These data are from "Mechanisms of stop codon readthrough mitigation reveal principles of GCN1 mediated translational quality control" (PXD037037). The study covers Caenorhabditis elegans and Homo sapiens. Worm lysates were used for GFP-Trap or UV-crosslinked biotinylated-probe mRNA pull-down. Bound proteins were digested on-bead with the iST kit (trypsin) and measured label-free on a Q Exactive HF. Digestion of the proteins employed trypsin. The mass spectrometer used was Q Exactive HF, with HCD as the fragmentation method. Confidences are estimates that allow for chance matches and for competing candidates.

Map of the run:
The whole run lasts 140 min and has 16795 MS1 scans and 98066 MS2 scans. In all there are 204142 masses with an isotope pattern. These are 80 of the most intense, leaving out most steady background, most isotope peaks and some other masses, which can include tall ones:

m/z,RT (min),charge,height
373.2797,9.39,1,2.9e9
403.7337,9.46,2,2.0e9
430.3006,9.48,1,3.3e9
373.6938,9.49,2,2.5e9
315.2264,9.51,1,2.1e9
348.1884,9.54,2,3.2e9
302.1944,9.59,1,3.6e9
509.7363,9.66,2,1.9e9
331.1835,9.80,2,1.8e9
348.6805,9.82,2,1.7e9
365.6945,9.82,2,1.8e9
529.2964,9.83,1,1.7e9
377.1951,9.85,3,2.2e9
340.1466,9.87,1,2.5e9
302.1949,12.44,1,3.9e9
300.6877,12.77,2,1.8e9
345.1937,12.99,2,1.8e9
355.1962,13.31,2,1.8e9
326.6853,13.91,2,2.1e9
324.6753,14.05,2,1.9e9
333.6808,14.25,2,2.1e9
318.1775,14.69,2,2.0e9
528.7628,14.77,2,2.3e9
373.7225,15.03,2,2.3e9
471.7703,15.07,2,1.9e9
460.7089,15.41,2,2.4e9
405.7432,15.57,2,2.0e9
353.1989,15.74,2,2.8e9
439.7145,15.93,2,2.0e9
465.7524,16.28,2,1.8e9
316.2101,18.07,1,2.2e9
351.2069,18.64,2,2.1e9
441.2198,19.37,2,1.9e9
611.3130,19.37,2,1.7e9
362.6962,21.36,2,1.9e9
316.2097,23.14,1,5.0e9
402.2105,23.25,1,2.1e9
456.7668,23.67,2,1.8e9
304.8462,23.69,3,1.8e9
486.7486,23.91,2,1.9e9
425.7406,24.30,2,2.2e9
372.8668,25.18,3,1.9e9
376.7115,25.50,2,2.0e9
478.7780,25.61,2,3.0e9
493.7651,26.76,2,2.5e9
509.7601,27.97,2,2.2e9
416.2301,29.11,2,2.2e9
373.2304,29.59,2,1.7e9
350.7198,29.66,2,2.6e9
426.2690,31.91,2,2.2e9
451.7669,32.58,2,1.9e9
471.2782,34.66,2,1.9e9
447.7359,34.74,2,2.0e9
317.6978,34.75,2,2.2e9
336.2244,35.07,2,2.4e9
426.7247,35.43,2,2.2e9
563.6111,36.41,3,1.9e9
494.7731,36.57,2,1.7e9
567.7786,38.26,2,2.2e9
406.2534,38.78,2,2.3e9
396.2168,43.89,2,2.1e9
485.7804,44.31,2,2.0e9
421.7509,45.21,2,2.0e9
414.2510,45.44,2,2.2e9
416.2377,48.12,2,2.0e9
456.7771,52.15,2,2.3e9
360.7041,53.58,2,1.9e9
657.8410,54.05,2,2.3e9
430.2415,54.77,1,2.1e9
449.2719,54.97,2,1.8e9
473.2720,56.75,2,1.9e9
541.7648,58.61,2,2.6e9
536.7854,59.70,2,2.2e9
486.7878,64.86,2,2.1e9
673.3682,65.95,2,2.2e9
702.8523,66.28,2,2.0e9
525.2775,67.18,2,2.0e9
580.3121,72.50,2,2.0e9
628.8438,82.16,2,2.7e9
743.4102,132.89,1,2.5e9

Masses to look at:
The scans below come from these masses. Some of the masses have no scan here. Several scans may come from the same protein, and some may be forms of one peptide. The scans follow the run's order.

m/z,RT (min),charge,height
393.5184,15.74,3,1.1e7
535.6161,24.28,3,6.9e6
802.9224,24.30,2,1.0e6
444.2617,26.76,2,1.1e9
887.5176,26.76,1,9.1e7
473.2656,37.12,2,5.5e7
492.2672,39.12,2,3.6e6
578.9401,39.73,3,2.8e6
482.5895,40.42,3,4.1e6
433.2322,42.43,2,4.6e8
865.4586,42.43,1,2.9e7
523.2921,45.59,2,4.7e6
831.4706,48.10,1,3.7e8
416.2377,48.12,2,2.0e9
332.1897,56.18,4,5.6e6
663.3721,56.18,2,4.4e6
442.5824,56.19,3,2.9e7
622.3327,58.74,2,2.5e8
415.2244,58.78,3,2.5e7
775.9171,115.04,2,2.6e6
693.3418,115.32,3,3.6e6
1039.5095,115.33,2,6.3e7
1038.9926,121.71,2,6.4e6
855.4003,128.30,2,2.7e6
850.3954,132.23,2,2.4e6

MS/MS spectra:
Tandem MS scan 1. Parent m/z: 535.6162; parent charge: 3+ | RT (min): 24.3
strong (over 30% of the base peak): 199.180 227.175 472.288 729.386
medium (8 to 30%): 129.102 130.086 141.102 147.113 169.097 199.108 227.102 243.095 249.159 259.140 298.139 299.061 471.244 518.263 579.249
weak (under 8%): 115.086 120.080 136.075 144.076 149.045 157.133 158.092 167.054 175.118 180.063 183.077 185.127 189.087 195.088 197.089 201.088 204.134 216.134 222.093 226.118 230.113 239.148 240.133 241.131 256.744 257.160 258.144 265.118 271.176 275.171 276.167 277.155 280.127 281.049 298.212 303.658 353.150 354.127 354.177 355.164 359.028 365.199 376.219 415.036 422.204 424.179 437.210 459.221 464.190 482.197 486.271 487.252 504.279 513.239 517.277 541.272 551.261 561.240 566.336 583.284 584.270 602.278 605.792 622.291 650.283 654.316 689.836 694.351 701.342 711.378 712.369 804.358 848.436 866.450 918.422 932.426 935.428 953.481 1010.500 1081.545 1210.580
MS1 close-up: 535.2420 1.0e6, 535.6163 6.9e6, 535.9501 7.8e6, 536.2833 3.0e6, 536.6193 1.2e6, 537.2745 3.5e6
Candidate: LLAPEAGSHPQQTQK 0.99
Peak assignments: 199.180 (a2+), 227.175 (b2+), 729.386 (y6+), 129.102 (y1-H2O+), 147.113 (y1+), 227.102 (internal-PE), 199.108 (internal-PE-CO), 579.249 (internal-PEAGSH), 130.086 (y1-NH3+), 298.139 (internal-APE), 141.102 (internal-AP-CO), 169.097 (internal-AP), 654.316 (y12++), 258.144 (y2-NH3+), 541.272 (y10++), 376.219 (y3+), 1010.500 (y9+), 257.160 (y2-H2O+), 1081.545 (y10+), 226.118 (internal-PQ), 298.212 (b3+), 275.171 (y2+), 504.279 (y4+), 866.450 (y7+), 354.177 (internal-PQQ), 689.836 (y13++), 230.113 (internal-QT), 712.369 (y6-NH3+), 583.284 (internal-PQQTQ), 185.127 (internal-LA), 1210.580 (y11+), 157.133 (internal-LA-CO), 953.481 (y8+), 605.792 (y11++), 711.378 (y6-H2O+), 848.436 (y7-H2O+), 183.077 (internal-EA-H2O), 201.088 (internal-EA), 355.164 (internal-PEAG), 365.199 (y6++), 280.127 (internal-APE-H2O), 486.271 (y4-H2O+), 487.252 (b10++)

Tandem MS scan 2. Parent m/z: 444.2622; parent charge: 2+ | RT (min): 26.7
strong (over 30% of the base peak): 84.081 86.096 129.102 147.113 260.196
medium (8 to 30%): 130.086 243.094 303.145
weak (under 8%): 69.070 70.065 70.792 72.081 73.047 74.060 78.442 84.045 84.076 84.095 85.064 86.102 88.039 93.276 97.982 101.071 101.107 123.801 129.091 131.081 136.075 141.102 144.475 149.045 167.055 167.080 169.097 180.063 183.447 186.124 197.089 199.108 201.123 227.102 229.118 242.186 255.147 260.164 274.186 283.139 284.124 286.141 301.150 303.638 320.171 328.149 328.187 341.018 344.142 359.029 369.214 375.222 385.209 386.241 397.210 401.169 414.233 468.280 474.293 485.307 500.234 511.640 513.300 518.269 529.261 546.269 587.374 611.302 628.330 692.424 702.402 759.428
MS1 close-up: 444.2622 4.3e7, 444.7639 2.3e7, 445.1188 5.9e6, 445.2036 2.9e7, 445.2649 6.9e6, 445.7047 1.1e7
Candidate: KGDIVDIK 0.99
Peak assignments: 84.081 (imm(K-NH3)), 129.102 (y1-H2O+), 147.113 (y1+), 260.196 (y2+), 86.096 (imm(L/I)), 130.086 (y1-NH3+), 628.330 (b6+), 242.186 (y2-H2O+), 286.141 (internal-GDI), 101.107 (a1+), 301.150 (b3+), 72.081 (imm(V)), 375.222 (y3+), 328.187 (internal-DIV), 284.124 (b3-NH3+), 414.233 (b4+), 759.428 (y7+), 199.108 (b4-NH3++), 386.241 (a4+), 611.302 (b6-NH3+), 283.139 (b3-H2O+), 385.209 (internal-GDIV), 397.210 (b4-NH3+), 169.097 (b2-NH3+), 474.293 (y4+), 513.300 (b5+), 485.307 (a5+), 88.039 (imm(D)), 587.374 (y5+), 186.124 (b2+), 702.402 (y6+)

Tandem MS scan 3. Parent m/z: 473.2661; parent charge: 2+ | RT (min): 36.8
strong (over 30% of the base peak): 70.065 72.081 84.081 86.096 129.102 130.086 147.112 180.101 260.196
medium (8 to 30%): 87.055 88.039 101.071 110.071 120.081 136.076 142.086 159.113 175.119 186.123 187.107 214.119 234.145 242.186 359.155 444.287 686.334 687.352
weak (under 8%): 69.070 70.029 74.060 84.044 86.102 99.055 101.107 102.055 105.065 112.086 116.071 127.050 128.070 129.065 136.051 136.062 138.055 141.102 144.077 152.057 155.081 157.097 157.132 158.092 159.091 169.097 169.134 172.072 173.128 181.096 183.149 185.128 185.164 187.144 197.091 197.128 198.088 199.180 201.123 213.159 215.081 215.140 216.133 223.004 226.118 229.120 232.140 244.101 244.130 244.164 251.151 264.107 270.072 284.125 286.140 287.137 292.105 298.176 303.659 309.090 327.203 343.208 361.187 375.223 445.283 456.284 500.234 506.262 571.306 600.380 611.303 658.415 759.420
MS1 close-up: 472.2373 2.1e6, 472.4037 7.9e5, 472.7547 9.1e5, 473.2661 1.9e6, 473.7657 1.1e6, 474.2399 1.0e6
Relative to scan 2, the neutral mass is about 58.01 Da heavier. Shared peaks include that scan's y1+, y2+, y3+ and y7+. Moved by the same mass: scan 2's b2+ to 244.130, b3+ to 359.155, b5+ to 571.306, b6+ to 686.334.
Candidate: K(+58.01)GDIVDIK 0.75
Peak assignments: 86.096 (imm(L/I)), 84.081 (imm(K-NH3)), 129.102 (y1-H2O+), 147.112 (y1+), 260.196 (y2+), 72.081 (imm(V)), 130.086 (y1-NH3+), 88.039 (imm(D)), 359.155 (b3+), 686.334 (b6+), 242.186 (y2-H2O+), 159.113 (a1+), 375.223 (y3+), 286.140 (internal-GDI), 571.306 (b5+), 456.284 (y4-H2O+), 101.107 (imm(K)), 759.420 (y7+), 244.130 (b2+), 216.133 (a2+), 226.118 (b2-H2O+)

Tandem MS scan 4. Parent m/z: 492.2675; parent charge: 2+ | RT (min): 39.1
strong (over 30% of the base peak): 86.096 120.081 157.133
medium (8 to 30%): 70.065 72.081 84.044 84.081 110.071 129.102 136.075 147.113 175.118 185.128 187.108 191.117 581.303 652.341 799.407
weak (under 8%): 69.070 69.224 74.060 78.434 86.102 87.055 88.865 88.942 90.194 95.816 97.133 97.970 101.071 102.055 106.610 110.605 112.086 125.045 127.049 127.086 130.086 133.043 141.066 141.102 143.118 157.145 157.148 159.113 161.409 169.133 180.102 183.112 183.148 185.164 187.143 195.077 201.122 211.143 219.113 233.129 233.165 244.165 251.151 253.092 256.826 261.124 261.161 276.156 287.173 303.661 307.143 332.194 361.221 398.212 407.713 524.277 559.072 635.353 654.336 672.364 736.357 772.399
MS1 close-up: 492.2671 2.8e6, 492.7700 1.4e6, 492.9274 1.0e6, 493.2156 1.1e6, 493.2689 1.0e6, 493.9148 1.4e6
Candidate: AIFAGYK(+58.01)R 0.75
Peak assignments: 86.096 (imm(L/I)), 157.133 (a2+), 120.081 (imm(F)), 581.303 (y4+), 185.128 (b2+), 652.341 (y5+), 799.407 (y6+), 175.118 (y1+), 191.117 (internal-FA-CO), 136.075 (imm(Y)), 219.113 (internal-FA), 332.194 (b3+), 233.165 (internal-IF-CO), 524.277 (y3+), 261.161 (internal-IF), 112.086 (imm(R-NH3)), 361.221 (y2+)

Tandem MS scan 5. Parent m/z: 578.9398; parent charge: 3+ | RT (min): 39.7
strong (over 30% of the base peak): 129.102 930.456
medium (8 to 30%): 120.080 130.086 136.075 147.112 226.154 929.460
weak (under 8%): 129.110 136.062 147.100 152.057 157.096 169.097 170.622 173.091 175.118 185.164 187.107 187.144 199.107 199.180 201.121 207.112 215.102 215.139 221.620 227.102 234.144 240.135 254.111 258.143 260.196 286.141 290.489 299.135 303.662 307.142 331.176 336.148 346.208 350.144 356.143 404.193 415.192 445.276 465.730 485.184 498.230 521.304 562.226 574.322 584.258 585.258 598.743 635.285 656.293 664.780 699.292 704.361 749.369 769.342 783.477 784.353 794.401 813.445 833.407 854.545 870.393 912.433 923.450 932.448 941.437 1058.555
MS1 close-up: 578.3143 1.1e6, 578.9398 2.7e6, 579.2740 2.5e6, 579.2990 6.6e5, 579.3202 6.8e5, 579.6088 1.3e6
Candidate: REEM(+15.99)HLEDSANFIK 0.99
Peak assignments: 129.102 (y1-H2O+), 120.080 (imm(F)), 147.112 (y1+), 130.086 (y1-NH3+), 699.292 (b5+), 635.285 (b5-CH4SO+), 923.450 (y8+), 664.780 (b11++), 260.196 (y2+), 794.401 (y7+), 562.226 (b4+), 498.230 (b4-CH4SO+), 415.192 (b3+), 350.144 (b5++), 598.743 (b10-H2O++), 521.304 (y4+)

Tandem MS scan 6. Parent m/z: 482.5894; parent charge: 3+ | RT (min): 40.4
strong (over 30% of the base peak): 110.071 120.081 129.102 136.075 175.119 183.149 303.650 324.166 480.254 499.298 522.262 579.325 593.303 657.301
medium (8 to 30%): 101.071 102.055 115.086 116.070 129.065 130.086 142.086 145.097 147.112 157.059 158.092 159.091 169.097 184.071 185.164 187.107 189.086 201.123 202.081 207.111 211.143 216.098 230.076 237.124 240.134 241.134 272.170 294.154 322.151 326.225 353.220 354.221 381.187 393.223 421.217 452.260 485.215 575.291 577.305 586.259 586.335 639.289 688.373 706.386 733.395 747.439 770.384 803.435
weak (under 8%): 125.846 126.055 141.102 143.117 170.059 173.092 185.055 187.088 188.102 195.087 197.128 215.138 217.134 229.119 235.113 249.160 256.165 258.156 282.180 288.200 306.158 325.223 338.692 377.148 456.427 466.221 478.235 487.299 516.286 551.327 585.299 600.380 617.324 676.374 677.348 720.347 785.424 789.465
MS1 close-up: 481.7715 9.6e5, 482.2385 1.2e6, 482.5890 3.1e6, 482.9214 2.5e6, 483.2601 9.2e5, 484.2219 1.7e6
Candidate: K(+58.01)HGVVPLATYM(+15.99)R 0.70
Peak assignments: 593.303 (y5-CH4SO+), 579.325 (b5+), 175.119 (y1+), 522.262 (y4-CH4SO+), 480.254 (b4+), 136.075 (imm(Y)), 657.301 (y5+), 110.071 (imm(H)), 324.166 (b2+), 421.217 (y3-CH4SO+), 706.386 (y6-CH4SO+), 586.259 (y4+), 393.223 (internal-HGVV), 322.151 (y2+), 452.260 (a4+), 485.215 (y3+), 294.154 (internal-HGV), 803.435 (y7-CH4SO+), 158.092 (y1-NH3+), 770.384 (y6+), 353.220 (internal-GVVP), 381.187 (b3+), 639.289 (y5-H2O+), 256.165 (internal-GVV), 338.692 (b6++), 551.327 (a5+), 258.156 (y2-CH4SO+), 282.180 (internal-PLA), 789.465 (b7+), 676.374 (b6+), 306.158 (b2-H2O+)

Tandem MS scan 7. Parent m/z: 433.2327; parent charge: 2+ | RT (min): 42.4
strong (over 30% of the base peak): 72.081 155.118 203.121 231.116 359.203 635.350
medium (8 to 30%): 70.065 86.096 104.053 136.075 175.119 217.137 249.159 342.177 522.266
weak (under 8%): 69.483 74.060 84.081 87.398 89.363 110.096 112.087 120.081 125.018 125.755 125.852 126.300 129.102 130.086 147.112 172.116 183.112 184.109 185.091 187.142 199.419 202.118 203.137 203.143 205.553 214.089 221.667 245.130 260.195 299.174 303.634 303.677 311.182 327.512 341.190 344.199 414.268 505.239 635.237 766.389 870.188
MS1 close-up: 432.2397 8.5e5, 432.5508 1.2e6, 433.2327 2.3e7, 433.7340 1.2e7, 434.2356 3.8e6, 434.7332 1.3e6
Candidate: VMLYPSR 0.98
Peak assignments: 203.121 (a2+), 72.081 (imm(V)), 359.203 (y3+), 231.116 (b2+), 635.350 (y5+), 86.096 (imm(L/I)), 522.266 (y4+), 342.177 (y3-NH3+), 175.119 (y1+), 104.053 (imm(M)), 136.075 (imm(Y)), 70.065 (imm(P)), 217.137 (internal-ML-CO), 245.130 (internal-ML), 185.091 (internal-PS), 766.389 (y6+), 344.199 (b3+), 505.239 (y4-NH3+), 112.087 (imm(R-NH3)), 341.190 (y3-H2O+)

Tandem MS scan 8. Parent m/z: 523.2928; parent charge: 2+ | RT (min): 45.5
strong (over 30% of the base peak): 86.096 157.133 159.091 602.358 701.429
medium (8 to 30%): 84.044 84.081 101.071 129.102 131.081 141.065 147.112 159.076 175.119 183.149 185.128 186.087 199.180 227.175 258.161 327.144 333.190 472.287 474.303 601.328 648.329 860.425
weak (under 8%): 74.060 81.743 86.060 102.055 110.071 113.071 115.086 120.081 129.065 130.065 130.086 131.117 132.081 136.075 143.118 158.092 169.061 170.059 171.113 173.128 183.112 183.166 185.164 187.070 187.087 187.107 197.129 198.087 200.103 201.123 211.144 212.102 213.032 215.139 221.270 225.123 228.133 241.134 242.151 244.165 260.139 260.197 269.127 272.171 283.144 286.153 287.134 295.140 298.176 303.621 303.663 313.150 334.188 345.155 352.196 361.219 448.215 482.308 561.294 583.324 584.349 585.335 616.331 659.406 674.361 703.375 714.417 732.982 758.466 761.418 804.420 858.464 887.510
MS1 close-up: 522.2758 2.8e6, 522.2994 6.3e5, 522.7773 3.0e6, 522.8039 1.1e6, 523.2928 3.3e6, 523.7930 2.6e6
Candidate: GTWVQLK(+58.01)R 0.75
Peak assignments: 86.096 (imm(L/I)), 159.091 (imm(W)), 602.358 (y4+), 701.429 (y5+), 175.119 (y1+), 327.144 (b3-H2O+), 131.081 (a2+), 159.076 (b2+), 101.071 (imm(Q)), 474.303 (y3+), 258.161 (internal-WV-CO), 84.044 (imm(Q-NH3)), 141.065 (b2-H2O+), 242.151 (internal-QL), 361.219 (y2+), 345.155 (b3+), 887.510 (y6+), 585.335 (y4-NH3+), 74.060 (imm(T)), 584.349 (y4-H2O+), 158.092 (y1-NH3+), 286.153 (internal-WV), 228.133 (internal-VQ)

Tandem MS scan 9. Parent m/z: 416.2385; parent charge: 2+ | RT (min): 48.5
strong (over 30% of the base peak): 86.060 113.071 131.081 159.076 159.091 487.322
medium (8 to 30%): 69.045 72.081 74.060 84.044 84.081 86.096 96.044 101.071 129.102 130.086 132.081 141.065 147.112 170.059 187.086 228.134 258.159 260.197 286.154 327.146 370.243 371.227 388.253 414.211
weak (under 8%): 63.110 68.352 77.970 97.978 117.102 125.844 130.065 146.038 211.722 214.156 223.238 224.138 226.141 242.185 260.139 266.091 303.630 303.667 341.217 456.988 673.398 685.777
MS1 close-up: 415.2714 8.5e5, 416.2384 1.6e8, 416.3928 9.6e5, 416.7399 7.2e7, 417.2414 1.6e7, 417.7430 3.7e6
Candidate: GTWVQLK 0.98
Peak assignments: 159.091 (imm(W)), 131.081 (a2+), 487.322 (y4+), 159.076 (b2+), 147.112 (y1+), 74.060 (imm(T)), 260.197 (y2+), 228.134 (internal-VQ), 129.102 (y1-H2O+), 371.227 (y3-NH3+), 388.253 (y3+), 414.211 (internal-WVQ), 130.086 (y1-NH3+), 84.081 (imm(K-NH3)), 101.071 (imm(Q)), 370.243 (y3-H2O+), 86.096 (imm(L/I)), 258.159 (internal-WV-CO), 286.154 (internal-WV), 327.146 (b3-H2O+), 84.044 (imm(Q-NH3)), 141.065 (b2-H2O+), 72.081 (imm(V)), 673.398 (y5+), 341.217 (internal-VQL), 242.185 (y2-H2O+)

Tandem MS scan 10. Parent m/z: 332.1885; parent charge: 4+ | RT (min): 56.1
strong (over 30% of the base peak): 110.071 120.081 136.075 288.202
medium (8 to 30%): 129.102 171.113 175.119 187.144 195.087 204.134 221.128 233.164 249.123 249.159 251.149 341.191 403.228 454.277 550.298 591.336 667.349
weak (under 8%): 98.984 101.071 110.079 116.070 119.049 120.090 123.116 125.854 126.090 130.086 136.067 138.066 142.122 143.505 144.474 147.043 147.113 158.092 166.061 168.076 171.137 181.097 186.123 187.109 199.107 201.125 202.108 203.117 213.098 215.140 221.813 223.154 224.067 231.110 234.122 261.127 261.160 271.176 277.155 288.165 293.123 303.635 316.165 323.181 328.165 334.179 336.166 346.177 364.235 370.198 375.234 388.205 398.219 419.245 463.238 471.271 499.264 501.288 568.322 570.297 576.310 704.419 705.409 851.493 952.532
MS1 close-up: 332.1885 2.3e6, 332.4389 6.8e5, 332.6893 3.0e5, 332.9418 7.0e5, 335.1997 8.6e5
Candidate: IYPTFLHLHGK 0.99
Peak assignments: 136.075 (imm(Y)), 120.081 (imm(F)), 110.071 (imm(H)), 221.128 (internal-TF-CO), 249.159 (a2+), 233.164 (internal-FL-CO), 341.191 (y3+), 251.149 (internal-LH), 129.102 (y1-H2O+), 204.134 (y2+), 171.113 (internal-PT-CO), 249.123 (internal-TF), 454.277 (y4+), 591.336 (y5+), 195.087 (internal-HG), 199.107 (internal-PT), 130.086 (y1-NH3+), 147.113 (y1+), 181.097 (internal-PT-H2O), 704.419 (y6+), 323.181 (y3-H2O+), 328.165 (internal-PTF-H2O), 186.123 (y2-H2O+), 277.155 (b2+), 223.154 (internal-LH-CO), 346.177 (internal-PTF), 398.219 (internal-FLH), 364.235 (internal-LHL), 851.493 (y7+), 499.264 (internal-TFLH), 261.160 (internal-FL), 231.110 (internal-TF-H2O), 952.532 (y8+), 187.109 (y2-NH3+)

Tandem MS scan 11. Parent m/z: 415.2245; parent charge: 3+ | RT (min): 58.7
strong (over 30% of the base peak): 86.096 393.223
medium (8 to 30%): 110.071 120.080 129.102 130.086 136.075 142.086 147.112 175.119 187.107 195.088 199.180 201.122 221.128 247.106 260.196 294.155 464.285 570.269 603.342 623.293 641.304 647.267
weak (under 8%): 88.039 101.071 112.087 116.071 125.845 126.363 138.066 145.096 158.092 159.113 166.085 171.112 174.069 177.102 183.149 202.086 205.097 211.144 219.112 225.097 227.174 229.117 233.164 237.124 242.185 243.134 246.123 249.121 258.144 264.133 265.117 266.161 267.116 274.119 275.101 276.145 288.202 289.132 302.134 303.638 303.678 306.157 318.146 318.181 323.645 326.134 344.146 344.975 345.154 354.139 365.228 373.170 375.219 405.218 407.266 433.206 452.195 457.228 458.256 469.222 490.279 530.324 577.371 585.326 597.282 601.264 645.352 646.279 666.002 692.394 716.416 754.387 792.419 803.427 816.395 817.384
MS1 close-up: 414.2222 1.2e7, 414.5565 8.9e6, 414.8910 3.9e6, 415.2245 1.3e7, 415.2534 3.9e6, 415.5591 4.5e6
Candidate: HGVVPLATYMR 0.99
Peak assignments: 86.096 (imm(L/I)), 393.223 (b4+), 136.075 (imm(Y)), 294.155 (b3+), 175.119 (y1+), 110.071 (imm(H)), 641.304 (y5+), 570.269 (y4+), 247.106 (internal-TY-H2O), 195.088 (b2+), 623.293 (y5-H2O+), 469.222 (y3+), 365.228 (a4+), 237.124 (internal-TY-CO), 306.157 (y2+), 289.132 (y2-NH3+), 276.145 (b3-H2O+), 183.149 (internal-PL-CO), 158.092 (y1-NH3+), 452.195 (y3-NH3+), 375.219 (b4-H2O+), 211.144 (internal-PL), 265.117 (internal-TY), 112.087 (imm(R-NH3)), 490.279 (b5+), 266.161 (a3+), 754.387 (y6+)

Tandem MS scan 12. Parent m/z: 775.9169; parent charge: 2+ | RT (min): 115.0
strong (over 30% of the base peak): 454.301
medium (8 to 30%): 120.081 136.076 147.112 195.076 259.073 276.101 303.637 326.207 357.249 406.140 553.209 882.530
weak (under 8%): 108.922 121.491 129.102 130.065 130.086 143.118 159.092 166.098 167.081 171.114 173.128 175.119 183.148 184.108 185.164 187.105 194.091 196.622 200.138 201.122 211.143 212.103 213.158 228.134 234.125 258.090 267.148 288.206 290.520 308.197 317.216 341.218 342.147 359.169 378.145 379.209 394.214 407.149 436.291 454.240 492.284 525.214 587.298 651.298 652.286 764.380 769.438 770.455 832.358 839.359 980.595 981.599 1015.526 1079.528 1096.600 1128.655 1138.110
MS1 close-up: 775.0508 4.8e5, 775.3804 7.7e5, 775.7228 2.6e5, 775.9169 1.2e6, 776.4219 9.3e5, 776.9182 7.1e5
Candidate: QM(+15.99)FFVISLDPPIK 0.99
Peak assignments: 454.301 (y4+), 406.140 (b3-NH3+), 120.081 (imm(F)), 259.073 (b2-NH3+), 882.530 (y8+), 147.112 (y1+), 553.209 (b4-NH3+), 276.101 (b2+), 357.249 (y3+), 258.090 (b2-H2O+), 769.438 (y7+), 981.599 (y9+), 130.086 (y1-NH3+), 308.197 (internal-PPI), 436.291 (y4-H2O+), 201.122 (internal-IS), 129.102 (y1-H2O+), 651.298 (b5-H2O+), 183.148 (internal-PI-CO), 652.286 (b5-NH3+), 173.128 (internal-IS-CO), 212.103 (b2-CH4SO+), 211.143 (internal-PI), 394.214 (internal-FFV), 1079.528 (b9-H2O+), 359.169 (b3-CH4SO+), 764.380 (b6-H2O+), 1128.655 (y10+), 213.158 (internal-VI), 185.164 (internal-VI-CO)

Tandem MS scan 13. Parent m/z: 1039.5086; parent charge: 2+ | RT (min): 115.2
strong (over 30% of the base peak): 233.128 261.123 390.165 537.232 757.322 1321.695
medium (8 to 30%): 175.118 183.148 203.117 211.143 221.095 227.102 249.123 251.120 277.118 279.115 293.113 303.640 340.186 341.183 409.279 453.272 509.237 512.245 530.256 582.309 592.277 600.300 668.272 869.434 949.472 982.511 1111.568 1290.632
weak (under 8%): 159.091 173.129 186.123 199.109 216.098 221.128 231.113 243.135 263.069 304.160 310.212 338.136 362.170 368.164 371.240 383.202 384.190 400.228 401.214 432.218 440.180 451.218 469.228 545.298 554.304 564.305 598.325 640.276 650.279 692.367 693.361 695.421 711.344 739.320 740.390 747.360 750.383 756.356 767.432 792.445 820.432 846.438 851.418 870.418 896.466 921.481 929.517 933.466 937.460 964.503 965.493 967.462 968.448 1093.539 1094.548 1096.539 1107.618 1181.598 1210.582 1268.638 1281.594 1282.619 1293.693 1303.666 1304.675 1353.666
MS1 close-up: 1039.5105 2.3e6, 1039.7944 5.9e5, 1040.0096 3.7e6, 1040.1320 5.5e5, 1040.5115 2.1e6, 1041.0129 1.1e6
Candidate: TNGKEPELLEPIPYEFMA 0.99
Peak assignments: 390.165 (internal-PYE), 537.232 (internal-PYEF), 757.322 (y6+), 1321.695 (b12+), 530.256 (b5+), 340.186 (internal-PEL), 982.511 (b9+), 1111.568 (b10+), 668.272 (internal-PYEFM), 221.095 (y2+), 453.272 (internal-PELL), 869.434 (b8+), 600.300 (internal-PIPYE), 512.245 (b5-H2O+), 1304.675 (b12-NH3+), 440.180 (internal-YEF), 967.462 (y8+), 1094.548 (b10-NH3+), 965.493 (b9-NH3+), 383.202 (b4-H2O+), 851.418 (b8-H2O+), 756.356 (b7+), 401.214 (b4+), 216.098 (b2+), 384.190 (b4-NH3+), 870.418 (y7+), 368.164 (y3+), 1093.539 (b10-H2O+), 739.320 (b7-NH3+), 964.503 (b9-H2O+), 469.228 (internal-EPEL)

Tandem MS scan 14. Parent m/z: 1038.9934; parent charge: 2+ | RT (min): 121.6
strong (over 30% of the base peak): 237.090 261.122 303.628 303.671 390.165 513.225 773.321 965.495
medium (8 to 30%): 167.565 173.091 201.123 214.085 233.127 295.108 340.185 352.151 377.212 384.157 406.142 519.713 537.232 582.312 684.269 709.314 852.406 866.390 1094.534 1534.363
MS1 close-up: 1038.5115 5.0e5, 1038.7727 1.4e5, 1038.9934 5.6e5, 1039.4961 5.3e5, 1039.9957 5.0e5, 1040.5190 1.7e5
Candidate: TN(-17.03)GKEPELLEPIPYEFM(+15.99)A 0.35
Peak assignments: 773.321 (y6+), 390.165 (internal-PYE), 237.090 (y2+), 513.225 (b5+), 965.495 (b9+), 340.185 (internal-PEL), 709.314 (y6-CH4SO+), 537.232 (internal-PYEF), 684.269 (internal-PYEFM(+15.99)), 173.091 (y2-CH4SO+), 1094.534 (b10+), 852.406 (b8+), 384.157 (y3+), 582.312 (internal-PELLE)

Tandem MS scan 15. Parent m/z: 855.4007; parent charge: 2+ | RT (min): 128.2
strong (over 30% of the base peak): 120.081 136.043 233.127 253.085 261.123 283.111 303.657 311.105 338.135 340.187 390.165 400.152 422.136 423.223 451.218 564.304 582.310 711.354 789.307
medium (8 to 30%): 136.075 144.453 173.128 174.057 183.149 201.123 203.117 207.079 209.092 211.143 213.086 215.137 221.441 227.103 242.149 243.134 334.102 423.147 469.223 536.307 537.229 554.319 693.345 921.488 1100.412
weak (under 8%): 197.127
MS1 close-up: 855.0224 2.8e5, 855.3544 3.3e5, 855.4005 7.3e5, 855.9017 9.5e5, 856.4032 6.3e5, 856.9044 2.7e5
Candidate: EPELLEPIPYEFM(+31.99)A 0.90
Peak assignments: 120.081 (imm(F)), 390.165 (internal-PYE), 253.085 (y2+), 311.105 (internal-FM(+31.99)), 233.127 (internal-PY-CO), 261.123 (internal-PY), 451.218 (b4-H2O+), 338.135 (b3-H2O+), 340.187 (internal-PEL), 789.307 (y6+), 564.304 (b5-H2O+), 582.310 (b5+), 283.111 (internal-FM(+31.99)-CO), 400.152 (y3+), 711.354 (b6+), 227.103 (b2+), 243.134 (internal-EL), 469.223 (b4+), 136.075 (imm(Y)), 183.149 (internal-PI-CO), 921.488 (b8+), 554.319 (a5+), 537.229 (internal-PYEF), 209.092 (b2-H2O+), 215.137 (internal-EL-CO), 211.143 (internal-PI), 693.345 (b6-H2O+)

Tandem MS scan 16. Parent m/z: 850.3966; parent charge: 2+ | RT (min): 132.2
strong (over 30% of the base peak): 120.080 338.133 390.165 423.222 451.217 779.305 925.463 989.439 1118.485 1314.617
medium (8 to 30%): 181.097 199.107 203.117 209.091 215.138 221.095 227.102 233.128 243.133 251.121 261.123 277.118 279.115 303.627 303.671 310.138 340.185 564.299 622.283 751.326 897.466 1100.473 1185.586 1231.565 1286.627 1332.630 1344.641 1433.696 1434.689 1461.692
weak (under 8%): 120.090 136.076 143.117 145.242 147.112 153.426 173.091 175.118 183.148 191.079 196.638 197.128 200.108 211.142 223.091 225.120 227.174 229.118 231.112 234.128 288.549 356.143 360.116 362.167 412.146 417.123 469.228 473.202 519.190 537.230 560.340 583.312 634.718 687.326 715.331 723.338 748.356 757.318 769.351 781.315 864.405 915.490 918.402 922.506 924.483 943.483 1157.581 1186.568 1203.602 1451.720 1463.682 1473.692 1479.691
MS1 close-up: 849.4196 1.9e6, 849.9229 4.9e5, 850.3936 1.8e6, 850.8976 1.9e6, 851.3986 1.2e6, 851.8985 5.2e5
Relative to scan 15, this peptide measures about 10.01 Da lighter. Shared peaks include that scan's b2+ and b4+. Shifted by that mass: that scan's y6+ to 779.305.
Candidate: EPELLEPIPYEFMA and a sodium ion in place of a proton (+21.982 Da), position not fixed by the fragments 0.90
Peak assignments: 120.080 (imm(F)), 338.133 (b3-H2O+), 989.439 (y8+), 1314.617 (b11-H2O+), 451.217 (b4-H2O+), 1118.485 (y9+), 779.305 (y6+), 1231.565 (y10+), 221.095 (y2+), 209.091 (b2-H2O+), 251.121 (internal-FM-CO), 243.133 (internal-EL), 261.123 (internal-PY), 340.185 (internal-PEL), 233.128 (internal-PY-CO), 227.102 (b2+), 199.107 (a2+), 1332.630 (b11+), 564.299 (b5-H2O+), 279.115 (internal-FM), 1100.473 (y9-H2O+), 1461.692 (b12-H2O+), 215.138 (internal-EL-CO), 622.283 (internal-PIPYE(+21.98)), 1344.641 (y11+), 356.143 (b3+), 183.148 (internal-PI-CO), 1473.692 (y12+), 227.174 (internal-LL), 469.228 (b4+), 412.146 (internal-PYE(+21.98)), 211.142 (internal-PI), 519.190 (y4+), 1479.691 (b12+), 769.351 (internal-PIPYE(+21.98)F), 136.076 (imm(Y))

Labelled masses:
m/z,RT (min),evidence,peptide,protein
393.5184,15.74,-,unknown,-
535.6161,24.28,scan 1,LLAPEAGSHPQQTQK,TOR1AIP2
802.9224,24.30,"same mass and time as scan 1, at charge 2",LLAPEAGSHPQQTQK,TOR1AIP2
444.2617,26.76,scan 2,KGDIVDIK,RPL21
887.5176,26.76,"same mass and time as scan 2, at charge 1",KGDIVDIK,RPL21
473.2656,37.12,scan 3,K(+58.01)GDIVDIK (uncertain),"RPL21, if the peptide is right"
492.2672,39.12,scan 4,AIFAGYK(+58.01)R (uncertain),"RPL35A, if the peptide is right"
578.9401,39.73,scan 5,REEM(+15.99)HLEDSANFIK,ATP2A2
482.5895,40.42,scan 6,K(+58.01)HGVVPLATYM(+15.99)R (uncertain),"RPL21, if the peptide is right"
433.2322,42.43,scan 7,VMLYPSR,RPL35A
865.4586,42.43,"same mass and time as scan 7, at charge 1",VMLYPSR,RPL35A
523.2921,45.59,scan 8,GTWVQLK(+58.01)R (uncertain),"RPL21, if the peptide is right"
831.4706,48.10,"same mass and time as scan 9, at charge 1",GTWVQLK,RPL21
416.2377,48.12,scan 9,GTWVQLK,RPL21
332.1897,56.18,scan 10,IYPTFLHLHGK,SSRP1
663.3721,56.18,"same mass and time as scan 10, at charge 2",IYPTFLHLHGK,SSRP1
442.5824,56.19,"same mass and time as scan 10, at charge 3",IYPTFLHLHGK,SSRP1
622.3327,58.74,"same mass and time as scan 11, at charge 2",HGVVPLATYMR,RPL21
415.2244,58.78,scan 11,HGVVPLATYMR,RPL21
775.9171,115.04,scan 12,QM(+15.99)FFVISLDPPIK,SSRP1
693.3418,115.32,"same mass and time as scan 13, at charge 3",TNGKEPELLEPIPYEFMA,RPL21
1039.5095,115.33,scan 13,TNGKEPELLEPIPYEFMA,RPL21
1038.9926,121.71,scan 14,TN(-17.03)GKEPELLEPIPYEFM(+15.99)A (only a guess),"RPL21, if the peptide is right"
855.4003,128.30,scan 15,EPELLEPIPYEFM(+31.99)A,RPL21
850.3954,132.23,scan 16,EPELLEPIPYEFMA + a sodium ion in place of a proton (+21.982 Da) (site open),RPL21

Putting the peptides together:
- Scans 2, 9, 11, 13, 15 and 16: 5 peptides of Large ribosomal subunit protein eL21 (RPL21, P46778, Homo sapiens). These scans cover residues 22-32, 36-43, 123-129 and 143-160 of its 160 residues. Scans 3, 6, 8 and 14 may belong here too.
- Scans 10 and 12: 2 peptides of FACT complex subunit SSRP1 (SSRP1, Q08945, Homo sapiens). These scans cover residues 218-228 and 252-264 of its 709 residues.